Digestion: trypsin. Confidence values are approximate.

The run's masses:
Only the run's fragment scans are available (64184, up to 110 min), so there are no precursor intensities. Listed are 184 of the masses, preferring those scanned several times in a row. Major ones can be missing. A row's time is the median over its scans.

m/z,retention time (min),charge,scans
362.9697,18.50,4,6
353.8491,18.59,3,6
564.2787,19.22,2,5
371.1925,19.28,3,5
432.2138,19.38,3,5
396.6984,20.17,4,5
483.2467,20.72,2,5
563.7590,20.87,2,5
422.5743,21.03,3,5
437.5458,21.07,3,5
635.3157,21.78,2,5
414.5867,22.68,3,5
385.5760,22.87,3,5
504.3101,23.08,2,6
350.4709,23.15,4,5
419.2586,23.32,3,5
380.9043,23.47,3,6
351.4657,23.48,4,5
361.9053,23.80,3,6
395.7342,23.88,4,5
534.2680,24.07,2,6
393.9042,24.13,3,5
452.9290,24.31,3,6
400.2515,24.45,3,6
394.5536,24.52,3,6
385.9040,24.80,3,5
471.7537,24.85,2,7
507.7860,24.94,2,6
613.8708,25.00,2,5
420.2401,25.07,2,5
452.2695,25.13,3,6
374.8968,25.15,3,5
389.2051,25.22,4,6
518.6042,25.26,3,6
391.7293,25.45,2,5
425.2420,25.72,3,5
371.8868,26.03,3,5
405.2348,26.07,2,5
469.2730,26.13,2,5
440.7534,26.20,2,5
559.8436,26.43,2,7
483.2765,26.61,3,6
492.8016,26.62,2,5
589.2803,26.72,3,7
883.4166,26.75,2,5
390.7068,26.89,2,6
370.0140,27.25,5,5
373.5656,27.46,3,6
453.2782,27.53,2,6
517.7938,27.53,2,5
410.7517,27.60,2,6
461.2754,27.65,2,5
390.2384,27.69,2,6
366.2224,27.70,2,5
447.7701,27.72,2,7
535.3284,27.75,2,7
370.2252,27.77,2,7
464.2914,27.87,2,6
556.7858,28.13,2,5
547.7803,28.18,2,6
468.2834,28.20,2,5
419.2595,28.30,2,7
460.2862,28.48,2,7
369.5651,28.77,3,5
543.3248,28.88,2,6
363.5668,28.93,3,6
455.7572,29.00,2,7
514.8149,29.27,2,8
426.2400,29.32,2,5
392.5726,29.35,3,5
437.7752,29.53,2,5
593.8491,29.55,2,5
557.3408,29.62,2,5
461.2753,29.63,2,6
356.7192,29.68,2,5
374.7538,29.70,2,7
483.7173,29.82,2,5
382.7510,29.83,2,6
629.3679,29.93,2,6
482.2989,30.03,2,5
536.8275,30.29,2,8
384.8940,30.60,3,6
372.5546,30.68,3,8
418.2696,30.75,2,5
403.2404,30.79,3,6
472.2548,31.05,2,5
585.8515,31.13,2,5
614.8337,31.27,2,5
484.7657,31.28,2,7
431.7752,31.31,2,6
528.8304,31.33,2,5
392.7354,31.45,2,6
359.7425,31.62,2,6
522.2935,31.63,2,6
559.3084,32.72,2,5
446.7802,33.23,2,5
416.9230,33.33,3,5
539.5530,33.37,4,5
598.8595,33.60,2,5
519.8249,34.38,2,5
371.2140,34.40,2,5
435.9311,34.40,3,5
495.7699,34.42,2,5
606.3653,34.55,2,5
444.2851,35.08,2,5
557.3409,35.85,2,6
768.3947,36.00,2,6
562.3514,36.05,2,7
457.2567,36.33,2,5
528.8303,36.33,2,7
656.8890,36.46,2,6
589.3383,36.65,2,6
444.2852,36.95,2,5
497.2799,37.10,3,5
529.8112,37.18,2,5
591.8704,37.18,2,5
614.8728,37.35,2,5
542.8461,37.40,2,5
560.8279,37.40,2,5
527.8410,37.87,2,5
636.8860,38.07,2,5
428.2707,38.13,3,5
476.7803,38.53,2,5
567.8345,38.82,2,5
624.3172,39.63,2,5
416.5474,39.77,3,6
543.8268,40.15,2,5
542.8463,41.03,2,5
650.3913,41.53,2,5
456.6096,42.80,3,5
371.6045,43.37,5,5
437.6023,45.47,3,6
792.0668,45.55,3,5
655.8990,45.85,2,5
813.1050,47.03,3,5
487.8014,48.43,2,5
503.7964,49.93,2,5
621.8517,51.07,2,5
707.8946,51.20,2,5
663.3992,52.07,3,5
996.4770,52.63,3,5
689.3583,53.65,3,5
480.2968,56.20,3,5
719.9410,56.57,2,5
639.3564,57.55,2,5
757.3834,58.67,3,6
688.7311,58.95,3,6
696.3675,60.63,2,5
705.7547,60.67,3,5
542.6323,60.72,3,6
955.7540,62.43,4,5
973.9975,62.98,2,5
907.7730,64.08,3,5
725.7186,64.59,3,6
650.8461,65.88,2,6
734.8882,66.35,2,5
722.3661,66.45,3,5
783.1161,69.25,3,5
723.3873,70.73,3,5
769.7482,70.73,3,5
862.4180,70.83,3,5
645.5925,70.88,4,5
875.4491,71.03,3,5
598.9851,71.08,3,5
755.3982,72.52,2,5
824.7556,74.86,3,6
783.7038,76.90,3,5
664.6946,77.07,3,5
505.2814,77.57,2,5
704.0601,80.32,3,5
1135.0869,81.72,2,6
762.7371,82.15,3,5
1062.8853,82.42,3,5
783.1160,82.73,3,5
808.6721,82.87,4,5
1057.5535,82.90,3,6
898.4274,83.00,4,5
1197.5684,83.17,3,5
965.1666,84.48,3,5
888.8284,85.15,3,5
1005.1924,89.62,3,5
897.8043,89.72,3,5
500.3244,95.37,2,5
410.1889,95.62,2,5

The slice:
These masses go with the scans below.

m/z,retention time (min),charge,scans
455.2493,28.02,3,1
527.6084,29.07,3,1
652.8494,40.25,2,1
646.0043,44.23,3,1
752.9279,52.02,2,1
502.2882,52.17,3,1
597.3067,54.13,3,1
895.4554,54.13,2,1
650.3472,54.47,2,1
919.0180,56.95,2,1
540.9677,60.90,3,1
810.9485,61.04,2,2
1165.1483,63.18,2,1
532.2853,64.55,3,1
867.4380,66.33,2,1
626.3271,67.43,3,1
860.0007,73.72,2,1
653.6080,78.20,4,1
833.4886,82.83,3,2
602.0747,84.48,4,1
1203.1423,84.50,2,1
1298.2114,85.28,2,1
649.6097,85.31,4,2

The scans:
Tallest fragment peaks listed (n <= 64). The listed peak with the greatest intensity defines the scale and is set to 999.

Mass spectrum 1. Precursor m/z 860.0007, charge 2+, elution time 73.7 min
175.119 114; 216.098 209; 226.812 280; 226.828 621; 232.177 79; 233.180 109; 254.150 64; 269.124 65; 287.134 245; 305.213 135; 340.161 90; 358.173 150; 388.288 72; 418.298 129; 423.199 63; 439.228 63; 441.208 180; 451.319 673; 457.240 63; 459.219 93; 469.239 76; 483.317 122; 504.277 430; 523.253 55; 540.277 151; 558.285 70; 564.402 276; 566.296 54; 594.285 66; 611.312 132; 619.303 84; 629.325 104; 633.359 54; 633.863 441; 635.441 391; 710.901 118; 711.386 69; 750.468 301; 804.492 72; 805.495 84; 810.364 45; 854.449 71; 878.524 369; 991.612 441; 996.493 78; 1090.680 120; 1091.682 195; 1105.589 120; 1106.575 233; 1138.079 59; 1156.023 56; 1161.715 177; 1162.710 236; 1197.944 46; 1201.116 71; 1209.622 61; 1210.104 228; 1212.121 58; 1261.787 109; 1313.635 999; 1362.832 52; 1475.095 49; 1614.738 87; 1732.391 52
Annotation:
- 451.319: y1 +K(tmtpro)
- 564.402: y2 +L
- 635.441: y3 +A
- 750.468: y4 +D
- 878.524: y5 +Q
- 991.612: y6 +I
- 1090.680: y7 +V
- 1161.715: y8 +A
- 216.098: b2 +TN
- 287.134: b3 +A
- 358.173: b4 +A
- 459.219: b5 +T
- 558.285: b6 +V
- 629.325: b7 +A
- 269.124: b3-H2O
- 340.161: b4-H2O
- 441.208: b5-H2O
- 540.277: b6-H2O
- 611.312: b7-H2O
- 305.213: cleaved tag
- 1162.710: y8+i
Sequence: TNAATVAVIQDALK(tmtpro)
ID confidence: very high

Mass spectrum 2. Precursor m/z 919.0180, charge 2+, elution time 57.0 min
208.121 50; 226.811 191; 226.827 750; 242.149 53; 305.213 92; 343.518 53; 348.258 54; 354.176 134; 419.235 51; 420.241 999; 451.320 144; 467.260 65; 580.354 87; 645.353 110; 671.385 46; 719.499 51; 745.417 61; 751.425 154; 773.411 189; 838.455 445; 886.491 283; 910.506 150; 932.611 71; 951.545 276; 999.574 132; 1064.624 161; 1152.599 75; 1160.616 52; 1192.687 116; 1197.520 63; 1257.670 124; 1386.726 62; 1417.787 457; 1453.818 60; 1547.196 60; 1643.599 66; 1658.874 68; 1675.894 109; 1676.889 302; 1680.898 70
Annotation:
- 451.320: y1 +K(tmtpro)
- 580.354: y2 +E
- 751.425: y4 +GN
- 838.455: y5 +S
- 951.545: y6 +I
- 1064.624: y7 +I
- 1192.687: y8 +Q
- 1417.787: y10 +PQ
- 420.241: b1 +(tmtpro)-D
- 645.353: b3 +PQ
- 773.411: b4 +Q
- 886.491: b5 +I
- 999.574: b6 +I
- 1257.670: b9 +SGN
- 1386.726: b10 +E
- 745.417: a4
- 910.506: precursor-NH3^2
- 242.149: int QI
- 354.176: int PQQ
- 467.260: int PQQI
- 305.213: cleaved tag
Sequence: (tmtpro)-DPQQIISGNEK(tmtpro)
ID confidence: very high

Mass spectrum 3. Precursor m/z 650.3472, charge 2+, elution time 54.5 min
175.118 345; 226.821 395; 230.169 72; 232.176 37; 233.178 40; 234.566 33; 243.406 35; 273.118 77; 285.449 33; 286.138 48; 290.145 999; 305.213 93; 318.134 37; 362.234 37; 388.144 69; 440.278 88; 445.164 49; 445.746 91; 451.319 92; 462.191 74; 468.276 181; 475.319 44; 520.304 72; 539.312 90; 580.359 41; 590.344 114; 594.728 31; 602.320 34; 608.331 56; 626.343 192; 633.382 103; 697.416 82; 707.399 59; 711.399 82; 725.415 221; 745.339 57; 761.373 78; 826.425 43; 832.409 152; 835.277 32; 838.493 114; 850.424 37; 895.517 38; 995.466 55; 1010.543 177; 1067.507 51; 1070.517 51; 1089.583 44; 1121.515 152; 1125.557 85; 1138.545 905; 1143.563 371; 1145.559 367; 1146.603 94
Annotation:
- 175.118: y1 +R
- 290.145: y2 +D
- 462.191: y4 +GD
- 761.373: y7 +SVL
- 832.409: y8 +A
- 468.276: b1 +(tmtpro)-Y
- 539.312: b2 +A
- 626.343: b3 +S
- 725.415: b4 +V
- 838.493: b5 +L
- 895.517: b6 +G
- 1010.543: b7 +D
- 1125.557: b8 +D
- 273.118: y2-NH3
- 388.144: y3-NH3
- 445.164: y4-NH3
- 608.331: b3-H2O
- 707.399: b4-H2O
- 440.278: a1
- 697.416: a4
- 286.138: int LGD
- 305.213: cleaved tag
Sequence: (tmtpro)-YASVLGDDR
ID confidence: very high

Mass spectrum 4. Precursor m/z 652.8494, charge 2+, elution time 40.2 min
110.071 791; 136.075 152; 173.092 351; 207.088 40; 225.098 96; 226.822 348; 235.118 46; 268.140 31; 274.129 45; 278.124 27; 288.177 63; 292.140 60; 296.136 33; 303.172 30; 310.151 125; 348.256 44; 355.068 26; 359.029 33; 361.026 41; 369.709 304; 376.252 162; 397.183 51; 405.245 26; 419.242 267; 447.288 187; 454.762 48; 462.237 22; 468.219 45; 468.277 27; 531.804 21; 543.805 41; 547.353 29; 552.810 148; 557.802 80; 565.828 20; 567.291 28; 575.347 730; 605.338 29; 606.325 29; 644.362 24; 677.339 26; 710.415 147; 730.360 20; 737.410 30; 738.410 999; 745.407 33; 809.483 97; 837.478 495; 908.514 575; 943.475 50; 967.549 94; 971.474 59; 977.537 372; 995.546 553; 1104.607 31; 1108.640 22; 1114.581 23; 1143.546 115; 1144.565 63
Annotation:
- 173.092: y2 +PG
- 310.151: y3 +H
- 397.183: y4 +S
- 468.219: y5 +A
- 567.291: y6 +V
- 376.252: b1 +(tmtpro)-A
- 447.288: b2 +A
- 575.347: b3 +Q
- 738.410: b4 +Y
- 837.478: b5 +V
- 908.514: b6 +A
- 995.546: b7 +S
- 292.140: y3-H2O
- 977.537: b7-H2O
- 557.802: b8-H2O^2
- 606.325: b9-H2O^2
- 348.256: a1
- 547.353: a3
- 710.415: a4
- 809.483: a5
- 967.549: a7
- 207.088: int SH-H2O
- 225.098: int SH
- 235.118: int HP
- 278.124: int ASH-H2O
- 296.136: int ASH
- 462.237: int AQYV
- 110.071: immonium H
- 136.075: immonium Y
Sequence: (tmtpro)-AAQYVASHPG
ID confidence: very high

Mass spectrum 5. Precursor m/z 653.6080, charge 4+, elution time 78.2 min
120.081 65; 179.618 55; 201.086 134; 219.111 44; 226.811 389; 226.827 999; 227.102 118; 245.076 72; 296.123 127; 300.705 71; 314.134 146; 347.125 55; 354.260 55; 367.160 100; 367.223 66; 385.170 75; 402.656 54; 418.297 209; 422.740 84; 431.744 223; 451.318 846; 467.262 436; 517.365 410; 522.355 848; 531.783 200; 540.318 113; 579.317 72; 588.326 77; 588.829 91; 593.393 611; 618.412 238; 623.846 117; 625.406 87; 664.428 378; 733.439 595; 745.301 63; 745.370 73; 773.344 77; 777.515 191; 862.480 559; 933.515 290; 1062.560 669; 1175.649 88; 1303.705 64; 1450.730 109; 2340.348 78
Annotation:
- 451.318: y1 +K(tmtpro)
- 522.355: y2 +A
- 593.393: y3 +A
- 664.428: y4 +A
- 777.515: y5 +L
- 418.297: b1 +(tmtpro)-L
- 517.365: b2 +V
- 618.412: b3 +T
- 733.439: b4 +D
- 862.480: b5 +E
- 933.515: b6 +A
- 1062.560: b7 +E
- 1175.649: b8 +L
- 1303.705: b10 +AG
- 1450.730: b11 +M(ox)
- 201.086: int EA
- 227.102: int PE
- 245.076: int DE
- 296.123: int PES-H2O
- 314.134: int PES
- 385.170: int PESA
Sequence: (tmtpro)-LVTDEAELAGM(ox)PESALAAAK(tmtpro)
ID confidence: very high

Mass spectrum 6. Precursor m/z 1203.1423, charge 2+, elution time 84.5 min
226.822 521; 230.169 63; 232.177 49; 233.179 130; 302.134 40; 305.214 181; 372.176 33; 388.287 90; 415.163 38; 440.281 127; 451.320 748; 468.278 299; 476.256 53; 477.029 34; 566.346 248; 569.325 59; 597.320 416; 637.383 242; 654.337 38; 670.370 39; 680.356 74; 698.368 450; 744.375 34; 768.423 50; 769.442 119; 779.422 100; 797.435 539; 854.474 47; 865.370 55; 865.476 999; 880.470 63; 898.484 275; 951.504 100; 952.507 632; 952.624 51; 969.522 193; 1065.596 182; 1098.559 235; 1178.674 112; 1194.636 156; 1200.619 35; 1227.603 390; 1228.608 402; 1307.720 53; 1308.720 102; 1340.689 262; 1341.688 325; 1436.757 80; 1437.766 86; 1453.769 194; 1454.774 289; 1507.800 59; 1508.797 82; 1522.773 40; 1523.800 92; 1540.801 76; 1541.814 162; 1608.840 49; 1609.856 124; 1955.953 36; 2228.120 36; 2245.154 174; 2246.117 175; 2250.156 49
Annotation:
- 451.320: y1 +K(tmtpro)
- 566.346: y2 +D
- 637.383: y3 +A
- 768.423: y4 +M
- 865.476: y5 +P
- 952.507: y6 +S
- 1065.596: y7 +L
- 1178.674: y8 +L
- 1307.720: y9 +E
- 1436.757: y10 +E
- 1507.800: y11 +A
- 1608.840: y12 +T
- 468.278: b1 +(tmtpro)-Y
- 597.320: b2 +E
- 698.368: b3 +T
- 797.435: b4 +V
- 898.484: b5 +T
- 969.522: b6 +A
- 1098.559: b7 +E
- 1227.603: b8 +E
- 1340.689: b9 +L
- 1453.769: b10 +L
- 1540.801: b11 +S
- 680.356: b3-H2O
- 779.422: b4-H2O
- 880.470: b5-H2O
- 951.504: b6-H2O
- 440.281: a1
- 569.325: a2
- 670.370: a3
- 769.442: a4
- 1194.636: precursor-NH3^2
- 302.134: int TAE
- 372.176: int EEL
- 415.163: int PMAD
- 305.214: cleaved tag
- 1228.608: b8+i
- 1341.688: b9+i
- 1437.766: y10+i
- 1454.774: b10+i
- 1508.797: y11+i
Sequence: (tmtpro)-YETVTAEELLSPMADK(tmtpro)
ID confidence: very high

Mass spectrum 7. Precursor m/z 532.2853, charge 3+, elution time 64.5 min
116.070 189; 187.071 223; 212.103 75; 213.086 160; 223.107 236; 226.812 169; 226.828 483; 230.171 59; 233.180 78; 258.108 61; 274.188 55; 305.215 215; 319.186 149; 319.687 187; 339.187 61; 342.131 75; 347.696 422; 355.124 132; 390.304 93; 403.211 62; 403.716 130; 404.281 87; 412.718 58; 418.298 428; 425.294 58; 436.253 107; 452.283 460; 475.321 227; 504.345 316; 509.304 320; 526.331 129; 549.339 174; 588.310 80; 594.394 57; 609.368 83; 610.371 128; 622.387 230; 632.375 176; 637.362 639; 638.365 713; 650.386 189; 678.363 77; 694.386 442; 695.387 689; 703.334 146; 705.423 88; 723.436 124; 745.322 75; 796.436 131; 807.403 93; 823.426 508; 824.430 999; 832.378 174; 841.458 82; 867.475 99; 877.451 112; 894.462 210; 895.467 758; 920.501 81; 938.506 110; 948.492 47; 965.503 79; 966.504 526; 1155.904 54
Annotation:
- 274.188: y2 +VR
- 588.310: y5 +NAE
- 703.334: y6 +D
- 832.378: y7 +E
- 436.253: b1 +(tmtpro)-M
- 549.339: b2 +L
- 650.386: b3 +T
- 632.375: b3-H2O
- 622.387: a3
- 305.215: cleaved tag
Sequence: (tmtpro)-MLTIEDNAEVR
ID confidence: high

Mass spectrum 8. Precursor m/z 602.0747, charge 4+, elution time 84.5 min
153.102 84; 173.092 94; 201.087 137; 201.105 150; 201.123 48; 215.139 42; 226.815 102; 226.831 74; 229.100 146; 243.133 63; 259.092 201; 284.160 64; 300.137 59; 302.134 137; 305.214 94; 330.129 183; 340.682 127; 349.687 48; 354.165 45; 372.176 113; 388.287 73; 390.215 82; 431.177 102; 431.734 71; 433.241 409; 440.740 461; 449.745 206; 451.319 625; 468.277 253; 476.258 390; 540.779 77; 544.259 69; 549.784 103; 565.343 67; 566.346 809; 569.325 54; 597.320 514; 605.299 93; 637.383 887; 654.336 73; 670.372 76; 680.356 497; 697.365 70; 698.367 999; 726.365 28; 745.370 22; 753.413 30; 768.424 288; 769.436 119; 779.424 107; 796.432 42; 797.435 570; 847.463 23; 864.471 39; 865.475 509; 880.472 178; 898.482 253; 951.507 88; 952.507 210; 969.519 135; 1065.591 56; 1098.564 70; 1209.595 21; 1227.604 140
The same neutral mass as scan 6, in a different charge state and at about the same time. The peaks in common include scan 6's b8, y1, y2, y3, y4, y5, y6 and y7.
Annotation:
- 451.319: y1 +K(tmtpro)
- 566.346: y2 +D
- 637.383: y3 +A
- 768.424: y4 +M
- 865.475: y5 +P
- 433.241: y5^2
- 952.507: y6 +S
- 1065.591: y7 +L
- 468.277: b1 +(tmtpro)-Y
- 597.320: b2 +E
- 698.367: b3 +T
- 797.435: b4 +V
- 898.482: b5 +T
- 969.519: b6 +A
- 1098.564: b7 +E
- 1227.604: b8 +E
- 847.463: y5-H2O
- 680.356: b3-H2O
- 779.424: b4-H2O
- 880.472: b5-H2O
- 951.507: b6-H2O
- 1209.595: b8-H2O
- 569.325: a2
- 670.372: a3
- 769.436: a4
- 173.092: int TA
- 201.087: int AE
- 201.105: int PM-CO
- 201.123: int TV
- 215.139: int EL-CO
- 229.100: int PM
- 243.133: int EL
- 259.092: int EE
- 300.137: int PMA
- 302.134: int TAE
- 330.129: int AEE
- 354.165: int EEL-H2O
- 372.176: int EEL
- 431.177: int TAEE
- 305.214: cleaved tag
Sequence: (tmtpro)-YETVTAEELLSPMADK(tmtpro)
ID confidence: very high

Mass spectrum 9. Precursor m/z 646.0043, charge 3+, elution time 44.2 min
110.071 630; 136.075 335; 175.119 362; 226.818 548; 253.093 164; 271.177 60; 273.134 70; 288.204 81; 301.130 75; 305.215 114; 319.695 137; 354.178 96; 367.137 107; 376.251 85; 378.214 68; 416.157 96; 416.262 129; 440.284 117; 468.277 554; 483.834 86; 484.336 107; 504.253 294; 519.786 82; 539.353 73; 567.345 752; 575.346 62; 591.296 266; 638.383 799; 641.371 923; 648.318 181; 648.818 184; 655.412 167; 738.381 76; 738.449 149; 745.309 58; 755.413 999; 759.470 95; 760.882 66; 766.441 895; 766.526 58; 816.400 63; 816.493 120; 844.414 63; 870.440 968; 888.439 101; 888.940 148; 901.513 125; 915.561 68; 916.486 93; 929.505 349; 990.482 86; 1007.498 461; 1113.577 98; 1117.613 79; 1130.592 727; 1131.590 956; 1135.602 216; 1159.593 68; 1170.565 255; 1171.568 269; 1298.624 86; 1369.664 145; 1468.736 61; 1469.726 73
Annotation:
- 175.119: y1 +R
- 288.204: y2 +L
- 416.262: y3 +Q
- 641.371: y5 +PQ
- 755.413: y6 +N
- 378.214: y6^2
- 870.440: y7 +D
- 1007.498: y8 +H
- 504.253: y8^2
- 1170.565: y9 +Y
- 1298.624: y10 +Q
- 1369.664: y11 +A
- 1468.736: y12 +V
- 468.277: b1 +(tmtpro)-Y
- 567.345: b2 +V
- 638.383: b3 +A
- 766.441: b4 +Q
- 929.505: b5 +Y
- 591.296: b7^2 +HD
- 648.318: b8^2 +N
- 760.882: b10^2 +PQ
- 271.177: y2-NH3
- 738.381: y6-NH3
- 990.482: y8-NH3
- 816.400: b11-NH3^2
- 440.284: a1
- 539.353: a2
- 738.449: a4
- 901.513: a5
- 253.093: int HD
- 273.134: int YH-CO
- 301.130: int YH
- 354.178: int PQQ
- 367.137: int HDN
- 416.157: int YHD
- 110.071: immonium H
- 136.075: immonium Y
- 305.215: cleaved tag
- 648.818: b8^2+i
- 1171.568: y9+i
Sequence: (tmtpro)-YVAQYHDNPQQLR
ID confidence: very high

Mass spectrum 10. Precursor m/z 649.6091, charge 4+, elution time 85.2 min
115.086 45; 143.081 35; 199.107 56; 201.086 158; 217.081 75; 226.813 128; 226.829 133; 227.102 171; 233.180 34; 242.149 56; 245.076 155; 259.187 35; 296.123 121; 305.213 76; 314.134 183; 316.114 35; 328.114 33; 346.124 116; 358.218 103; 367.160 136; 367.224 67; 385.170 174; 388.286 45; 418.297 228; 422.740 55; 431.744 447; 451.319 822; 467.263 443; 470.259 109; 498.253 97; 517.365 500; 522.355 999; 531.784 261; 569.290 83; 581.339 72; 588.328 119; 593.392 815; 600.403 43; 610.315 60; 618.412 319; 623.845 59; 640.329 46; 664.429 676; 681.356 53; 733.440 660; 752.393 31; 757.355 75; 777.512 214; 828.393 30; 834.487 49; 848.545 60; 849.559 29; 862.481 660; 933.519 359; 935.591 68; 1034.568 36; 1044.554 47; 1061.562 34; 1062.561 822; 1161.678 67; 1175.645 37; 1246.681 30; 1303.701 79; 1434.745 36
Relative to scan 5, this peptide measures about 16.00 Da lighter. Recurring here: that scan's b7, b8, b10, y1, y2, y3, y4 and y5. Shifted by that mass: scan 5's b11 to 1434.745.
Annotation:
- 451.319: y1 +K(tmtpro)
- 522.355: y2 +A
- 593.392: y3 +A
- 664.429: y4 +A
- 777.512: y5 +L
- 848.545: y6 +A
- 1161.678: y9 +PES
- 581.339: y9^2
- 418.297: b1 +(tmtpro)-L
- 517.365: b2 +V
- 618.412: b3 +T
- 733.440: b4 +D
- 862.481: b5 +E
- 933.519: b6 +A
- 1062.561: b7 +E
- 1175.645: b8 +L
- 1246.681: b9 +A
- 1303.701: b10 +G
- 1434.745: b11 +M
- 600.403: b3-H2O
- 1044.554: b7-H2O
- 834.487: a5
- 1034.568: a7
- 115.086: int AA-CO
- 143.081: int AA
- 199.107: int PE-CO
- 201.086: int EA
- 217.081: int TD
- 227.102: int PE
- 242.149: int LAG
- 245.076: int DE
- 296.123: int PES-H2O
- 314.134: int PES
- 316.114: int DEA
- 328.114: int TDE-H2O
- 346.124: int TDE
- 385.170: int PESA
- 498.253: int PESAL
- 569.290: int PESALA
- 305.213: cleaved tag
Sequence: (tmtpro)-LVTDEAELAGMPESALAAAK(tmtpro)
ID confidence: very high

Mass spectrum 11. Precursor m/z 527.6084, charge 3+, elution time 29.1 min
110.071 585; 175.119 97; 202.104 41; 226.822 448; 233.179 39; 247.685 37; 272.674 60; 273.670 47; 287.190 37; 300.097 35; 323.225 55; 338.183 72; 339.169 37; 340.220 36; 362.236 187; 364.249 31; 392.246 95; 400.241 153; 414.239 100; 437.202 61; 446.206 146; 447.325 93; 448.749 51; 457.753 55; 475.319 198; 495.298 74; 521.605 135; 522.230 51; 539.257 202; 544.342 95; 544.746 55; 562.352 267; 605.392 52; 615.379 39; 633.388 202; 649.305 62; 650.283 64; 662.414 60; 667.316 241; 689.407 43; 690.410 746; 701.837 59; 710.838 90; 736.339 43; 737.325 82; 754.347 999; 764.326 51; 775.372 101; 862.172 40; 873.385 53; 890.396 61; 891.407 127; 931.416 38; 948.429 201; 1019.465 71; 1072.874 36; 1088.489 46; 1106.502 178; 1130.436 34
Annotation:
- 175.119: y1 +R
- 338.183: y2 +Y
- 539.257: y4 +NS
- 667.316: y5 +Q
- 754.347: y6 +S
- 891.407: y7 +H
- 446.206: y7^2
- 948.429: y8 +G
- 1019.465: y9 +A
- 1106.502: y10 +S
- 362.236: b1 +(tmtpro)-G
- 475.319: b2 +I
- 562.352: b3 +S
- 633.388: b4 +A
- 690.410: b5 +G
- 414.239: b6^2 +H
- 457.753: b7^2 +S
- 522.230: y4-NH3
- 649.305: y5-H2O
- 650.283: y5-NH3
- 736.339: y6-H2O
- 737.325: y6-NH3
- 437.202: y7-H2O^2
- 1088.489: y10-H2O
- 544.746: y10-H2O^2
- 544.342: b3-H2O
- 615.379: b4-H2O
- 448.749: b7-H2O^2
- 447.325: a2
- 605.392: a4
- 662.414: a5
- 521.605: precursor-H2O^3
- 110.071: immonium H
Sequence: (tmtpro)-GISAGHSQNSYR
ID confidence: very high

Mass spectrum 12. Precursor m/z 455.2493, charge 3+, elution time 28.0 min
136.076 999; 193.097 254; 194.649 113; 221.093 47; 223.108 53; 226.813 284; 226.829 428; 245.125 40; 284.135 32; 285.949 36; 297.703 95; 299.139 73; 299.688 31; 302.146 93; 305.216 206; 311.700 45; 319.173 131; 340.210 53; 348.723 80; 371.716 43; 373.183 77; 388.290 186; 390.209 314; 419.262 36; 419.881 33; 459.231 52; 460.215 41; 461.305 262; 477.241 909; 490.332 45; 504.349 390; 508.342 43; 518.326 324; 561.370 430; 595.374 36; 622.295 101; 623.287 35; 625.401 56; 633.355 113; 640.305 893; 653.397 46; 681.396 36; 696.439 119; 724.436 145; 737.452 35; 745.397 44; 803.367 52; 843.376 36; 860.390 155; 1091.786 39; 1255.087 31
Annotation:
- 319.173: y3 +GSR
- 390.209: y4 +A
- 477.241: y5 +S
- 640.305: y6 +Y
- 803.367: y7 +Y
- 860.390: y8 +G
- 504.349: b2 +AK(tmtpro)
- 561.370: b3 +G
- 724.436: b4 +Y
- 245.125: y2-NH3
- 302.146: y3-NH3
- 373.183: y4-NH3
- 459.231: y5-H2O
- 460.215: y5-NH3
- 622.295: y6-H2O
- 696.439: a4
- 193.097: int GY-CO
- 221.093: int GY
- 490.332: int K(tmtpro)G
- 653.397: int K(tmtpro)GY
- 136.076: immonium Y
- 305.216: cleaved tag
Sequence: AK(tmtpro)GYYSAGSR
ID confidence: very high

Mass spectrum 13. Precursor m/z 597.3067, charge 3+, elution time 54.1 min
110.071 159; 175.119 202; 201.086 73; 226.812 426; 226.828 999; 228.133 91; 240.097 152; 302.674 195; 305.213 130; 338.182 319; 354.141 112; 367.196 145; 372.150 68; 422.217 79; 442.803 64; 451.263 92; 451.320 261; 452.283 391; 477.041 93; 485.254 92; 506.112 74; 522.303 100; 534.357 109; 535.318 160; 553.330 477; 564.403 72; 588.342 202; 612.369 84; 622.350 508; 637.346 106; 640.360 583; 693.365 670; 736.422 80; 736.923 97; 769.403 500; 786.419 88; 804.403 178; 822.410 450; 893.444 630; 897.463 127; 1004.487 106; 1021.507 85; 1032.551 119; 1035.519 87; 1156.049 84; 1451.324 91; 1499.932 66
Annotation:
- 175.119: y1 +R
- 338.182: y2 +Y
- 451.263: y3 +I
- 522.303: y4 +A
- 693.365: y6 +GN
- 822.410: y7 +E
- 893.444: y8 +A
- 1021.507: y9 +Q
- 452.283: b1 +(tmtpro)-F
- 553.330: b2 +T
- 640.360: b3 +S
- 769.403: b4 +E
- 897.463: b5 +Q
- 804.403: y7-H2O
- 1004.487: y9-NH3
- 535.318: b2-H2O
- 622.350: b3-H2O
- 612.369: a3
- 201.086: int AE
- 372.150: int AEGN
- 305.213: cleaved tag
Sequence: (tmtpro)-FTSEQAEGNAIYR
ID confidence: very high

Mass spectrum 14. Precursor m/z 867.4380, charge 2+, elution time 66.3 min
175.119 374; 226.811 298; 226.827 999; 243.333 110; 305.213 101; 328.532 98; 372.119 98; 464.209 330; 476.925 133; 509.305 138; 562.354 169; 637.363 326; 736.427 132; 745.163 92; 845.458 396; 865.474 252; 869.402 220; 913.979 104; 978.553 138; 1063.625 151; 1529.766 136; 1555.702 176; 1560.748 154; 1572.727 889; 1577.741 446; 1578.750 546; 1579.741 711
Annotation:
- 175.119: y1 +R
- 464.209: y4 +SSD
- 869.402: y7 +LYE
- 509.305: b2 +(tmtpro)-GF
- 637.363: b3 +Q
- 736.427: b4 +V
- 865.474: b5 +E
- 978.553: b6 +L
- 305.213: cleaved tag
Sequence: (tmtpro)-GFQVELYESSDR
ID confidence: very high

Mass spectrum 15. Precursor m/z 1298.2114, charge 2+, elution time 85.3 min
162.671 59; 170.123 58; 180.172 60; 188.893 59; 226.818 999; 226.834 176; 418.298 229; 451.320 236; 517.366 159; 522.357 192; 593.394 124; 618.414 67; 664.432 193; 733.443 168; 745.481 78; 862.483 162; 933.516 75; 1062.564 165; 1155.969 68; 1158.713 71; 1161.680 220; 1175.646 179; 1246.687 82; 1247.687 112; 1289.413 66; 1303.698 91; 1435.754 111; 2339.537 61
The same neutral mass as scan 10, in a different charge state and at about the same time. Shared peaks include scan 10's b8, b9, b10, y1, y2, y3, y4 and y9.
Annotation:
- 451.320: y1 +K(tmtpro)
- 522.357: y2 +A
- 593.394: y3 +A
- 664.432: y4 +A
- 1161.680: y9
- 418.298: b1 +(tmtpro)-L
- 517.366: b2 +V
- 618.414: b3 +T
- 733.443: b4 +D
- 862.483: b5 +E
- 933.516: b6 +A
- 1062.564: b7 +E
- 1175.646: b8 +L
- 1246.687: b9 +A
- 1303.698: b10 +G
- 1247.687: b9+i
Sequence: (tmtpro)-LVTDEAELAGMPESALAAAK(tmtpro)
ID confidence: very high

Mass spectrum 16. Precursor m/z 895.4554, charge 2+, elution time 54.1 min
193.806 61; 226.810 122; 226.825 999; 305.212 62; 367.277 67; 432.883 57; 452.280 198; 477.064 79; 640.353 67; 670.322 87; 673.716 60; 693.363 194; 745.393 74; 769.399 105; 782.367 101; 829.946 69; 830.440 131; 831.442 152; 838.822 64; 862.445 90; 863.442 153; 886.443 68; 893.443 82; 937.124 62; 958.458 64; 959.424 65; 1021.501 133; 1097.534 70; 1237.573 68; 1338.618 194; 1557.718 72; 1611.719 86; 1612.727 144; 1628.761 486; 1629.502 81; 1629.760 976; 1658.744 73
Same neutral mass as scan 13, in a different charge state and at about the same time. The peaks in common include that scan's b1, b3, b4, y6, y8 and y9.
Annotation:
- 693.363: y6
- 893.443: y8 +AE
- 1021.501: y9 +Q
- 1237.573: y11 +SE
- 1338.618: y12 +T
- 452.280: b1 +(tmtpro)-F
- 640.353: b3 +TS
- 769.399: b4 +E
- 1097.534: b7 +QAE
- 886.443: precursor-H2O^2
- 305.212: cleaved tag
Sequence: (tmtpro)-FTSEQAEGNAIYR
ID confidence: very high

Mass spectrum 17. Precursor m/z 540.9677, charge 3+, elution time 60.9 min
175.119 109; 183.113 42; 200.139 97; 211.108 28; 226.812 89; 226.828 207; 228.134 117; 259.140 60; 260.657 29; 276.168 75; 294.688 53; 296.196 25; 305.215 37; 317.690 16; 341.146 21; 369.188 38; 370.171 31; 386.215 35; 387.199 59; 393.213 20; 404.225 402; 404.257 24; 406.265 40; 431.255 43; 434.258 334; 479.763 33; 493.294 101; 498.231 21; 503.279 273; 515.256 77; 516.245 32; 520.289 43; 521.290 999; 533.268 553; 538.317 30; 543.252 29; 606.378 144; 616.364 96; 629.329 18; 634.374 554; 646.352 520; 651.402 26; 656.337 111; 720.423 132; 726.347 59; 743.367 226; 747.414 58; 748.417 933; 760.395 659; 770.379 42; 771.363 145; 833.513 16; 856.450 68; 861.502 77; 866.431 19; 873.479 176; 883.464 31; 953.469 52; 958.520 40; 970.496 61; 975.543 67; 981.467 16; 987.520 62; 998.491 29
Annotation:
- 175.119: y1 +R
- 276.168: y2 +T
- 404.225: y3 +Q
- 533.268: y4 +E
- 646.352: y5 +L
- 760.395: y6 +N
- 873.479: y7 +L
- 987.520: y8 +N
- 434.258: b1 +(tmtpro)-E
- 521.290: b2 +S
- 634.374: b3 +L
- 748.417: b4 +N
- 861.502: b5 +L
- 975.543: b6 +N
- 259.140: y2-NH3
- 386.215: y3-H2O
- 387.199: y3-NH3
- 515.256: y4-H2O
- 516.245: y4-NH3
- 629.329: y5-NH3
- 743.367: y6-NH3
- 856.450: y7-NH3
- 970.496: y8-NH3
- 503.279: b2-H2O
- 616.364: b3-H2O
- 958.520: b6-NH3
- 406.265: a1
- 493.294: a2
- 606.378: a3
- 720.423: a4
- 200.139: int LN-CO
- 228.134: int LN
- 305.215: cleaved tag
Sequence: (tmtpro)-ESLNLNLEQTR
ID confidence: very high

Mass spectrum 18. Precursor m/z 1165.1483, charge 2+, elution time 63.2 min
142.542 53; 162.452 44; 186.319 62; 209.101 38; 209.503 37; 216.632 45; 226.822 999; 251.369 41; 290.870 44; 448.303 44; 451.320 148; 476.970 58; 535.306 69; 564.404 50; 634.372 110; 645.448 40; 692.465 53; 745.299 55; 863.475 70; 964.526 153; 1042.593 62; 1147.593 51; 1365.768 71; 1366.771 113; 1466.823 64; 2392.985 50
Annotation:
- 451.320: y1 +K(tmtpro)
- 564.404: y2 +I
- 692.465: y3 +Q
- 1365.768: y9
- 1466.823: y10 +T
- 535.306: b2 +(tmtpro)-ET
- 634.372: b3 +V
- 863.475: b5 +TQ
- 964.526: b6 +T
- 1366.771: y9+i
Sequence: (tmtpro)-ETVTQTPNIYGEQIK(tmtpro)
ID confidence: very high

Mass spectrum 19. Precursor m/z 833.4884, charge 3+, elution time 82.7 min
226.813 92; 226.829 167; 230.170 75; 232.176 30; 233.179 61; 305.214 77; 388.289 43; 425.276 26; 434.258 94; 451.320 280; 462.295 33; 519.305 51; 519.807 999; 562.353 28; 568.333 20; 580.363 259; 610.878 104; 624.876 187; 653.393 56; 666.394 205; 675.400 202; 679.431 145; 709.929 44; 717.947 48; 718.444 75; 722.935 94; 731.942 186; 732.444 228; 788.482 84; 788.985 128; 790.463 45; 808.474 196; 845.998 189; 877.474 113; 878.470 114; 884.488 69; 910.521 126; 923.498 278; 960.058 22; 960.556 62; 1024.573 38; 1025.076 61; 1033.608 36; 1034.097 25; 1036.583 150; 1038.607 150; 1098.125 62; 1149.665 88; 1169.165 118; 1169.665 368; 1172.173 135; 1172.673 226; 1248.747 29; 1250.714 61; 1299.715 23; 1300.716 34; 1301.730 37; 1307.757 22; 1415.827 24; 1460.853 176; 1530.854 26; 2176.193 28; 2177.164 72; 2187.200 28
Annotation:
- 451.320: y1 +K(tmtpro)
- 580.363: y2 +E
- 679.431: y3 +V
- 808.474: y4 +E
- 923.498: y5 +D
- 1036.583: y6 +I
- 1149.665: y7 +L
- 1250.714: y8 +T
- 1460.853: y10 +PL
- 434.258: b1 +(tmtpro)-E
- 462.295: b3^2 +GK(tmtpro)
- 1038.607: b4 +D
- 519.807: b4^2
- 568.333: b5^2 +P
- 1248.747: b6 +L
- 624.876: b6^2
- 675.400: b7^2 +T
- 731.942: b8^2 +L
- 788.482: b9^2 +I
- 845.998: b10^2 +D
- 910.521: b11^2 +E
- 960.058: b12^2 +V
- 1024.573: b13^2 +E
- 562.353: y2-H2O
- 790.463: y4-H2O
- 666.394: b7-H2O^2
- 722.935: b8-H2O^2
- 425.276: int PLTL
- 305.214: cleaved tag
- 732.444: b8^2+i
- 788.985: b9^2+i
- 1025.076: b13^2+i
Sequence: (tmtpro)-EGK(tmtpro)DPLTLIDEVEK(tmtpro)
ID confidence: very high

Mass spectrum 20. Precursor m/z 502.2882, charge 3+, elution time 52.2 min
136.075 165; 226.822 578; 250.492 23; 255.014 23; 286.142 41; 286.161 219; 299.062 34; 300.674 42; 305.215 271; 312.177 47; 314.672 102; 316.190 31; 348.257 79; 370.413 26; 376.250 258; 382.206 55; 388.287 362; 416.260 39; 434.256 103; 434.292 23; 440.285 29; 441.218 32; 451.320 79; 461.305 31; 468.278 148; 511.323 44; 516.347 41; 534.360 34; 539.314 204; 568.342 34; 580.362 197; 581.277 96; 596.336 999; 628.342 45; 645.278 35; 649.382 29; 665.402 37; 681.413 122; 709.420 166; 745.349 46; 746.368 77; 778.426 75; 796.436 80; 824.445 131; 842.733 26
Annotation:
- 580.362: y2 +K(tmtpro)E
- 681.413: y3 +T
- 796.436: y4 +D
- 376.250: b1 +(tmtpro)-A
- 539.314: b2 +Y
- 596.336: b3 +G
- 709.420: b4 +I
- 824.445: b5 +D
- 778.426: y4-H2O
- 348.257: a1
- 511.323: a2
- 568.342: a3
- 516.347: int TK(tmtpro)-H2O
- 534.360: int TK(tmtpro)
- 649.382: int DTK(tmtpro)
- 136.075: immonium Y
- 305.215: cleaved tag
Sequence: (tmtpro)-AYGIDTK(tmtpro)E
ID confidence: very high

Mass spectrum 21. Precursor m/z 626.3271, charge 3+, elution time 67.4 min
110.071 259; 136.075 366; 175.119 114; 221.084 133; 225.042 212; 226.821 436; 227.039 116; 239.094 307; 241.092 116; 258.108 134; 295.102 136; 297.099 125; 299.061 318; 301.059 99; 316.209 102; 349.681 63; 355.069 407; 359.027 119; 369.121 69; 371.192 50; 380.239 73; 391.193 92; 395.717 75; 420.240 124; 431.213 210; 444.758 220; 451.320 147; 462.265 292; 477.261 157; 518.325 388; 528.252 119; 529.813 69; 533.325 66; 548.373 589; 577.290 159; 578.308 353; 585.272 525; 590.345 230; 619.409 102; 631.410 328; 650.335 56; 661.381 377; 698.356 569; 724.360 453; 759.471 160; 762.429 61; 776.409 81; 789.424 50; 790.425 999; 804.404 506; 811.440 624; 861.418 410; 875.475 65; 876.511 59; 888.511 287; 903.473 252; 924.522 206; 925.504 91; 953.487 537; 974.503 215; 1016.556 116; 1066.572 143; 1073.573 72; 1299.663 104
Annotation:
- 175.119: y1 +R
- 462.265: y4 +ISS
- 577.290: y5 +D
- 724.360: y6 +F
- 861.418: y7 +H
- 431.213: y7^2
- 974.503: y8 +L
- 1073.573: y9 +V
- 1299.663: y11 +PE
- 650.335: y11^2
- 477.261: b2 +(tmtpro)-GD
- 578.308: b3 +T
- 804.404: b5 +PE
- 903.473: b6 +V
- 1016.556: b7 +L
- 776.409: a5
- 875.475: a6
- 110.071: immonium H
Sequence: (tmtpro)-GDTPEVLHFDISSR
ID confidence: very high

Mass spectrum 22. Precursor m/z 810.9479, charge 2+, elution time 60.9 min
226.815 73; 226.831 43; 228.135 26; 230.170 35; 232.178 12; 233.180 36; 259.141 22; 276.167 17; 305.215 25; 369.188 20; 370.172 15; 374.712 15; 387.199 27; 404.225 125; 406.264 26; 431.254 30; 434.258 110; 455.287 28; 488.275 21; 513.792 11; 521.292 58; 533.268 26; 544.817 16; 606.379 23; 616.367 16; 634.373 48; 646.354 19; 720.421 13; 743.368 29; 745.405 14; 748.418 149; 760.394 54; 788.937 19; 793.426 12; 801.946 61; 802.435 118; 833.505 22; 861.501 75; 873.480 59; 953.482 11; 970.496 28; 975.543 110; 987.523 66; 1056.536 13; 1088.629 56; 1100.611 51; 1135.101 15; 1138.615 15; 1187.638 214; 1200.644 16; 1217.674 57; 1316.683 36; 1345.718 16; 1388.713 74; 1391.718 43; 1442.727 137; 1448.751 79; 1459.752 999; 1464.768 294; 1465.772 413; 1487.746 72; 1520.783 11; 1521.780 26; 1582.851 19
The same neutral mass as scan 17, at another charge and at about the same time. Recurring here: that scan's b6, y2, y3, y4, y5, y6, y7 and y8.
Annotation:
- 276.167: y2 +TR
- 404.225: y3 +Q
- 533.268: y4 +E
- 646.354: y5 +L
- 760.394: y6 +N
- 873.480: y7 +L
- 987.523: y8 +N
- 1100.611: y9 +L
- 1187.638: y10 +S
- 434.258: b1 +(tmtpro)-E
- 521.292: b2 +S
- 634.373: b3 +L
- 748.418: b4 +N
- 861.501: b5 +L
- 975.543: b6 +N
- 1088.629: b7 +L
- 1217.674: b8 +E
- 259.141: y2-NH3
- 387.199: y3-NH3
- 743.368: y6-NH3
- 970.496: y8-NH3
- 616.367: b3-H2O
- 1200.644: b8-NH3
- 406.264: a1
- 606.379: a3
- 720.421: a4
- 833.505: a5
- 801.946: precursor-H2O^2
- 802.435: precursor-NH3^2
- 305.215: cleaved tag
Sequence: (tmtpro)-ESLNLNLEQTR
ID confidence: very high

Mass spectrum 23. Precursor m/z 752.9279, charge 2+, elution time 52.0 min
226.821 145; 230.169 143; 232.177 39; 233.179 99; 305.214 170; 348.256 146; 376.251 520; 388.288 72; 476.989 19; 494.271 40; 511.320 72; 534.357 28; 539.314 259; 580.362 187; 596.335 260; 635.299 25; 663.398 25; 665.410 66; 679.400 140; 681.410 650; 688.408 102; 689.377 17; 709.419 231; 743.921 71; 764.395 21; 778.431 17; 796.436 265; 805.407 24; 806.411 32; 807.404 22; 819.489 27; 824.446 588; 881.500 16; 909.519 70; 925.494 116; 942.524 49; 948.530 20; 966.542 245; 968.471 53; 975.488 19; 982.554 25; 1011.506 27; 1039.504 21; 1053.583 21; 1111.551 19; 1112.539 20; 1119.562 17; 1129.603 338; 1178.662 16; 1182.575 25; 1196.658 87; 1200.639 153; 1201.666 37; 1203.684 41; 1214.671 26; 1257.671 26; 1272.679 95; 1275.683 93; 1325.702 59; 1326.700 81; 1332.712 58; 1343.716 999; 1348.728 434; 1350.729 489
The same neutral mass as scan 20, in a different charge state and at about the same time. Recurring here: scan 20's b1, b2, b3, b4, b5, y2, y3 and y4.
Annotation:
- 580.362: y2 +K(tmtpro)E
- 681.410: y3 +T
- 796.436: y4 +D
- 909.519: y5 +I
- 966.542: y6 +G
- 1129.603: y7 +Y
- 376.251: b1 +(tmtpro)-A
- 539.314: b2 +Y
- 596.335: b3 +G
- 709.419: b4 +I
- 824.446: b5 +D
- 925.494: b6 +T
- 679.400: b7^2 +K(tmtpro)
- 663.398: y3-H2O
- 778.431: y4-H2O
- 948.530: y6-H2O
- 348.256: a1
- 511.320: a2
- 743.921: precursor-H2O^2
- 534.357: int TK(tmtpro)
- 305.214: cleaved tag
Sequence: (tmtpro)-AYGIDTK(tmtpro)E
ID confidence: very high

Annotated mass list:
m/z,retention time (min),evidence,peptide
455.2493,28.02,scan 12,AK(tmtpro)GYYSAGSR
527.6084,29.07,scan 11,(tmtpro)-GISAGHSQNSYR
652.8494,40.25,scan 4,(tmtpro)-AAQYVASHPG
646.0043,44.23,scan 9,(tmtpro)-YVAQYHDNPQQLR
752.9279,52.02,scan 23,(tmtpro)-AYGIDTK(tmtpro)E
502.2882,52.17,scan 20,(tmtpro)-AYGIDTK(tmtpro)E
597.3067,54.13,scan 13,(tmtpro)-FTSEQAEGNAIYR
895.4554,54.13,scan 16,(tmtpro)-FTSEQAEGNAIYR
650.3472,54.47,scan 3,(tmtpro)-YASVLGDDR
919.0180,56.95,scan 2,(tmtpro)-DPQQIISGNEK(tmtpro)
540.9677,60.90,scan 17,(tmtpro)-ESLNLNLEQTR
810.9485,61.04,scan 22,(tmtpro)-ESLNLNLEQTR
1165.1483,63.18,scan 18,(tmtpro)-ETVTQTPNIYGEQIK(tmtpro)
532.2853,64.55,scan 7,(tmtpro)-MLTIEDNAEVR
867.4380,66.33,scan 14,(tmtpro)-GFQVELYESSDR
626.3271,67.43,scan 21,(tmtpro)-GDTPEVLHFDISSR
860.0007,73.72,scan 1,TNAATVAVIQDALK(tmtpro)
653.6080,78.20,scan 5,(tmtpro)-LVTDEAELAGM(ox)PESALAAAK(tmtpro)
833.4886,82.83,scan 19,(tmtpro)-EGK(tmtpro)DPLTLIDEVEK(tmtpro)
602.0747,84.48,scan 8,(tmtpro)-YETVTAEELLSPMADK(tmtpro)
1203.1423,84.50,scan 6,(tmtpro)-YETVTAEELLSPMADK(tmtpro)
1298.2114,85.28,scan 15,(tmtpro)-LVTDEAELAGMPESALAAAK(tmtpro)
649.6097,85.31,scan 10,(tmtpro)-LVTDEAELAGMPESALAAAK(tmtpro)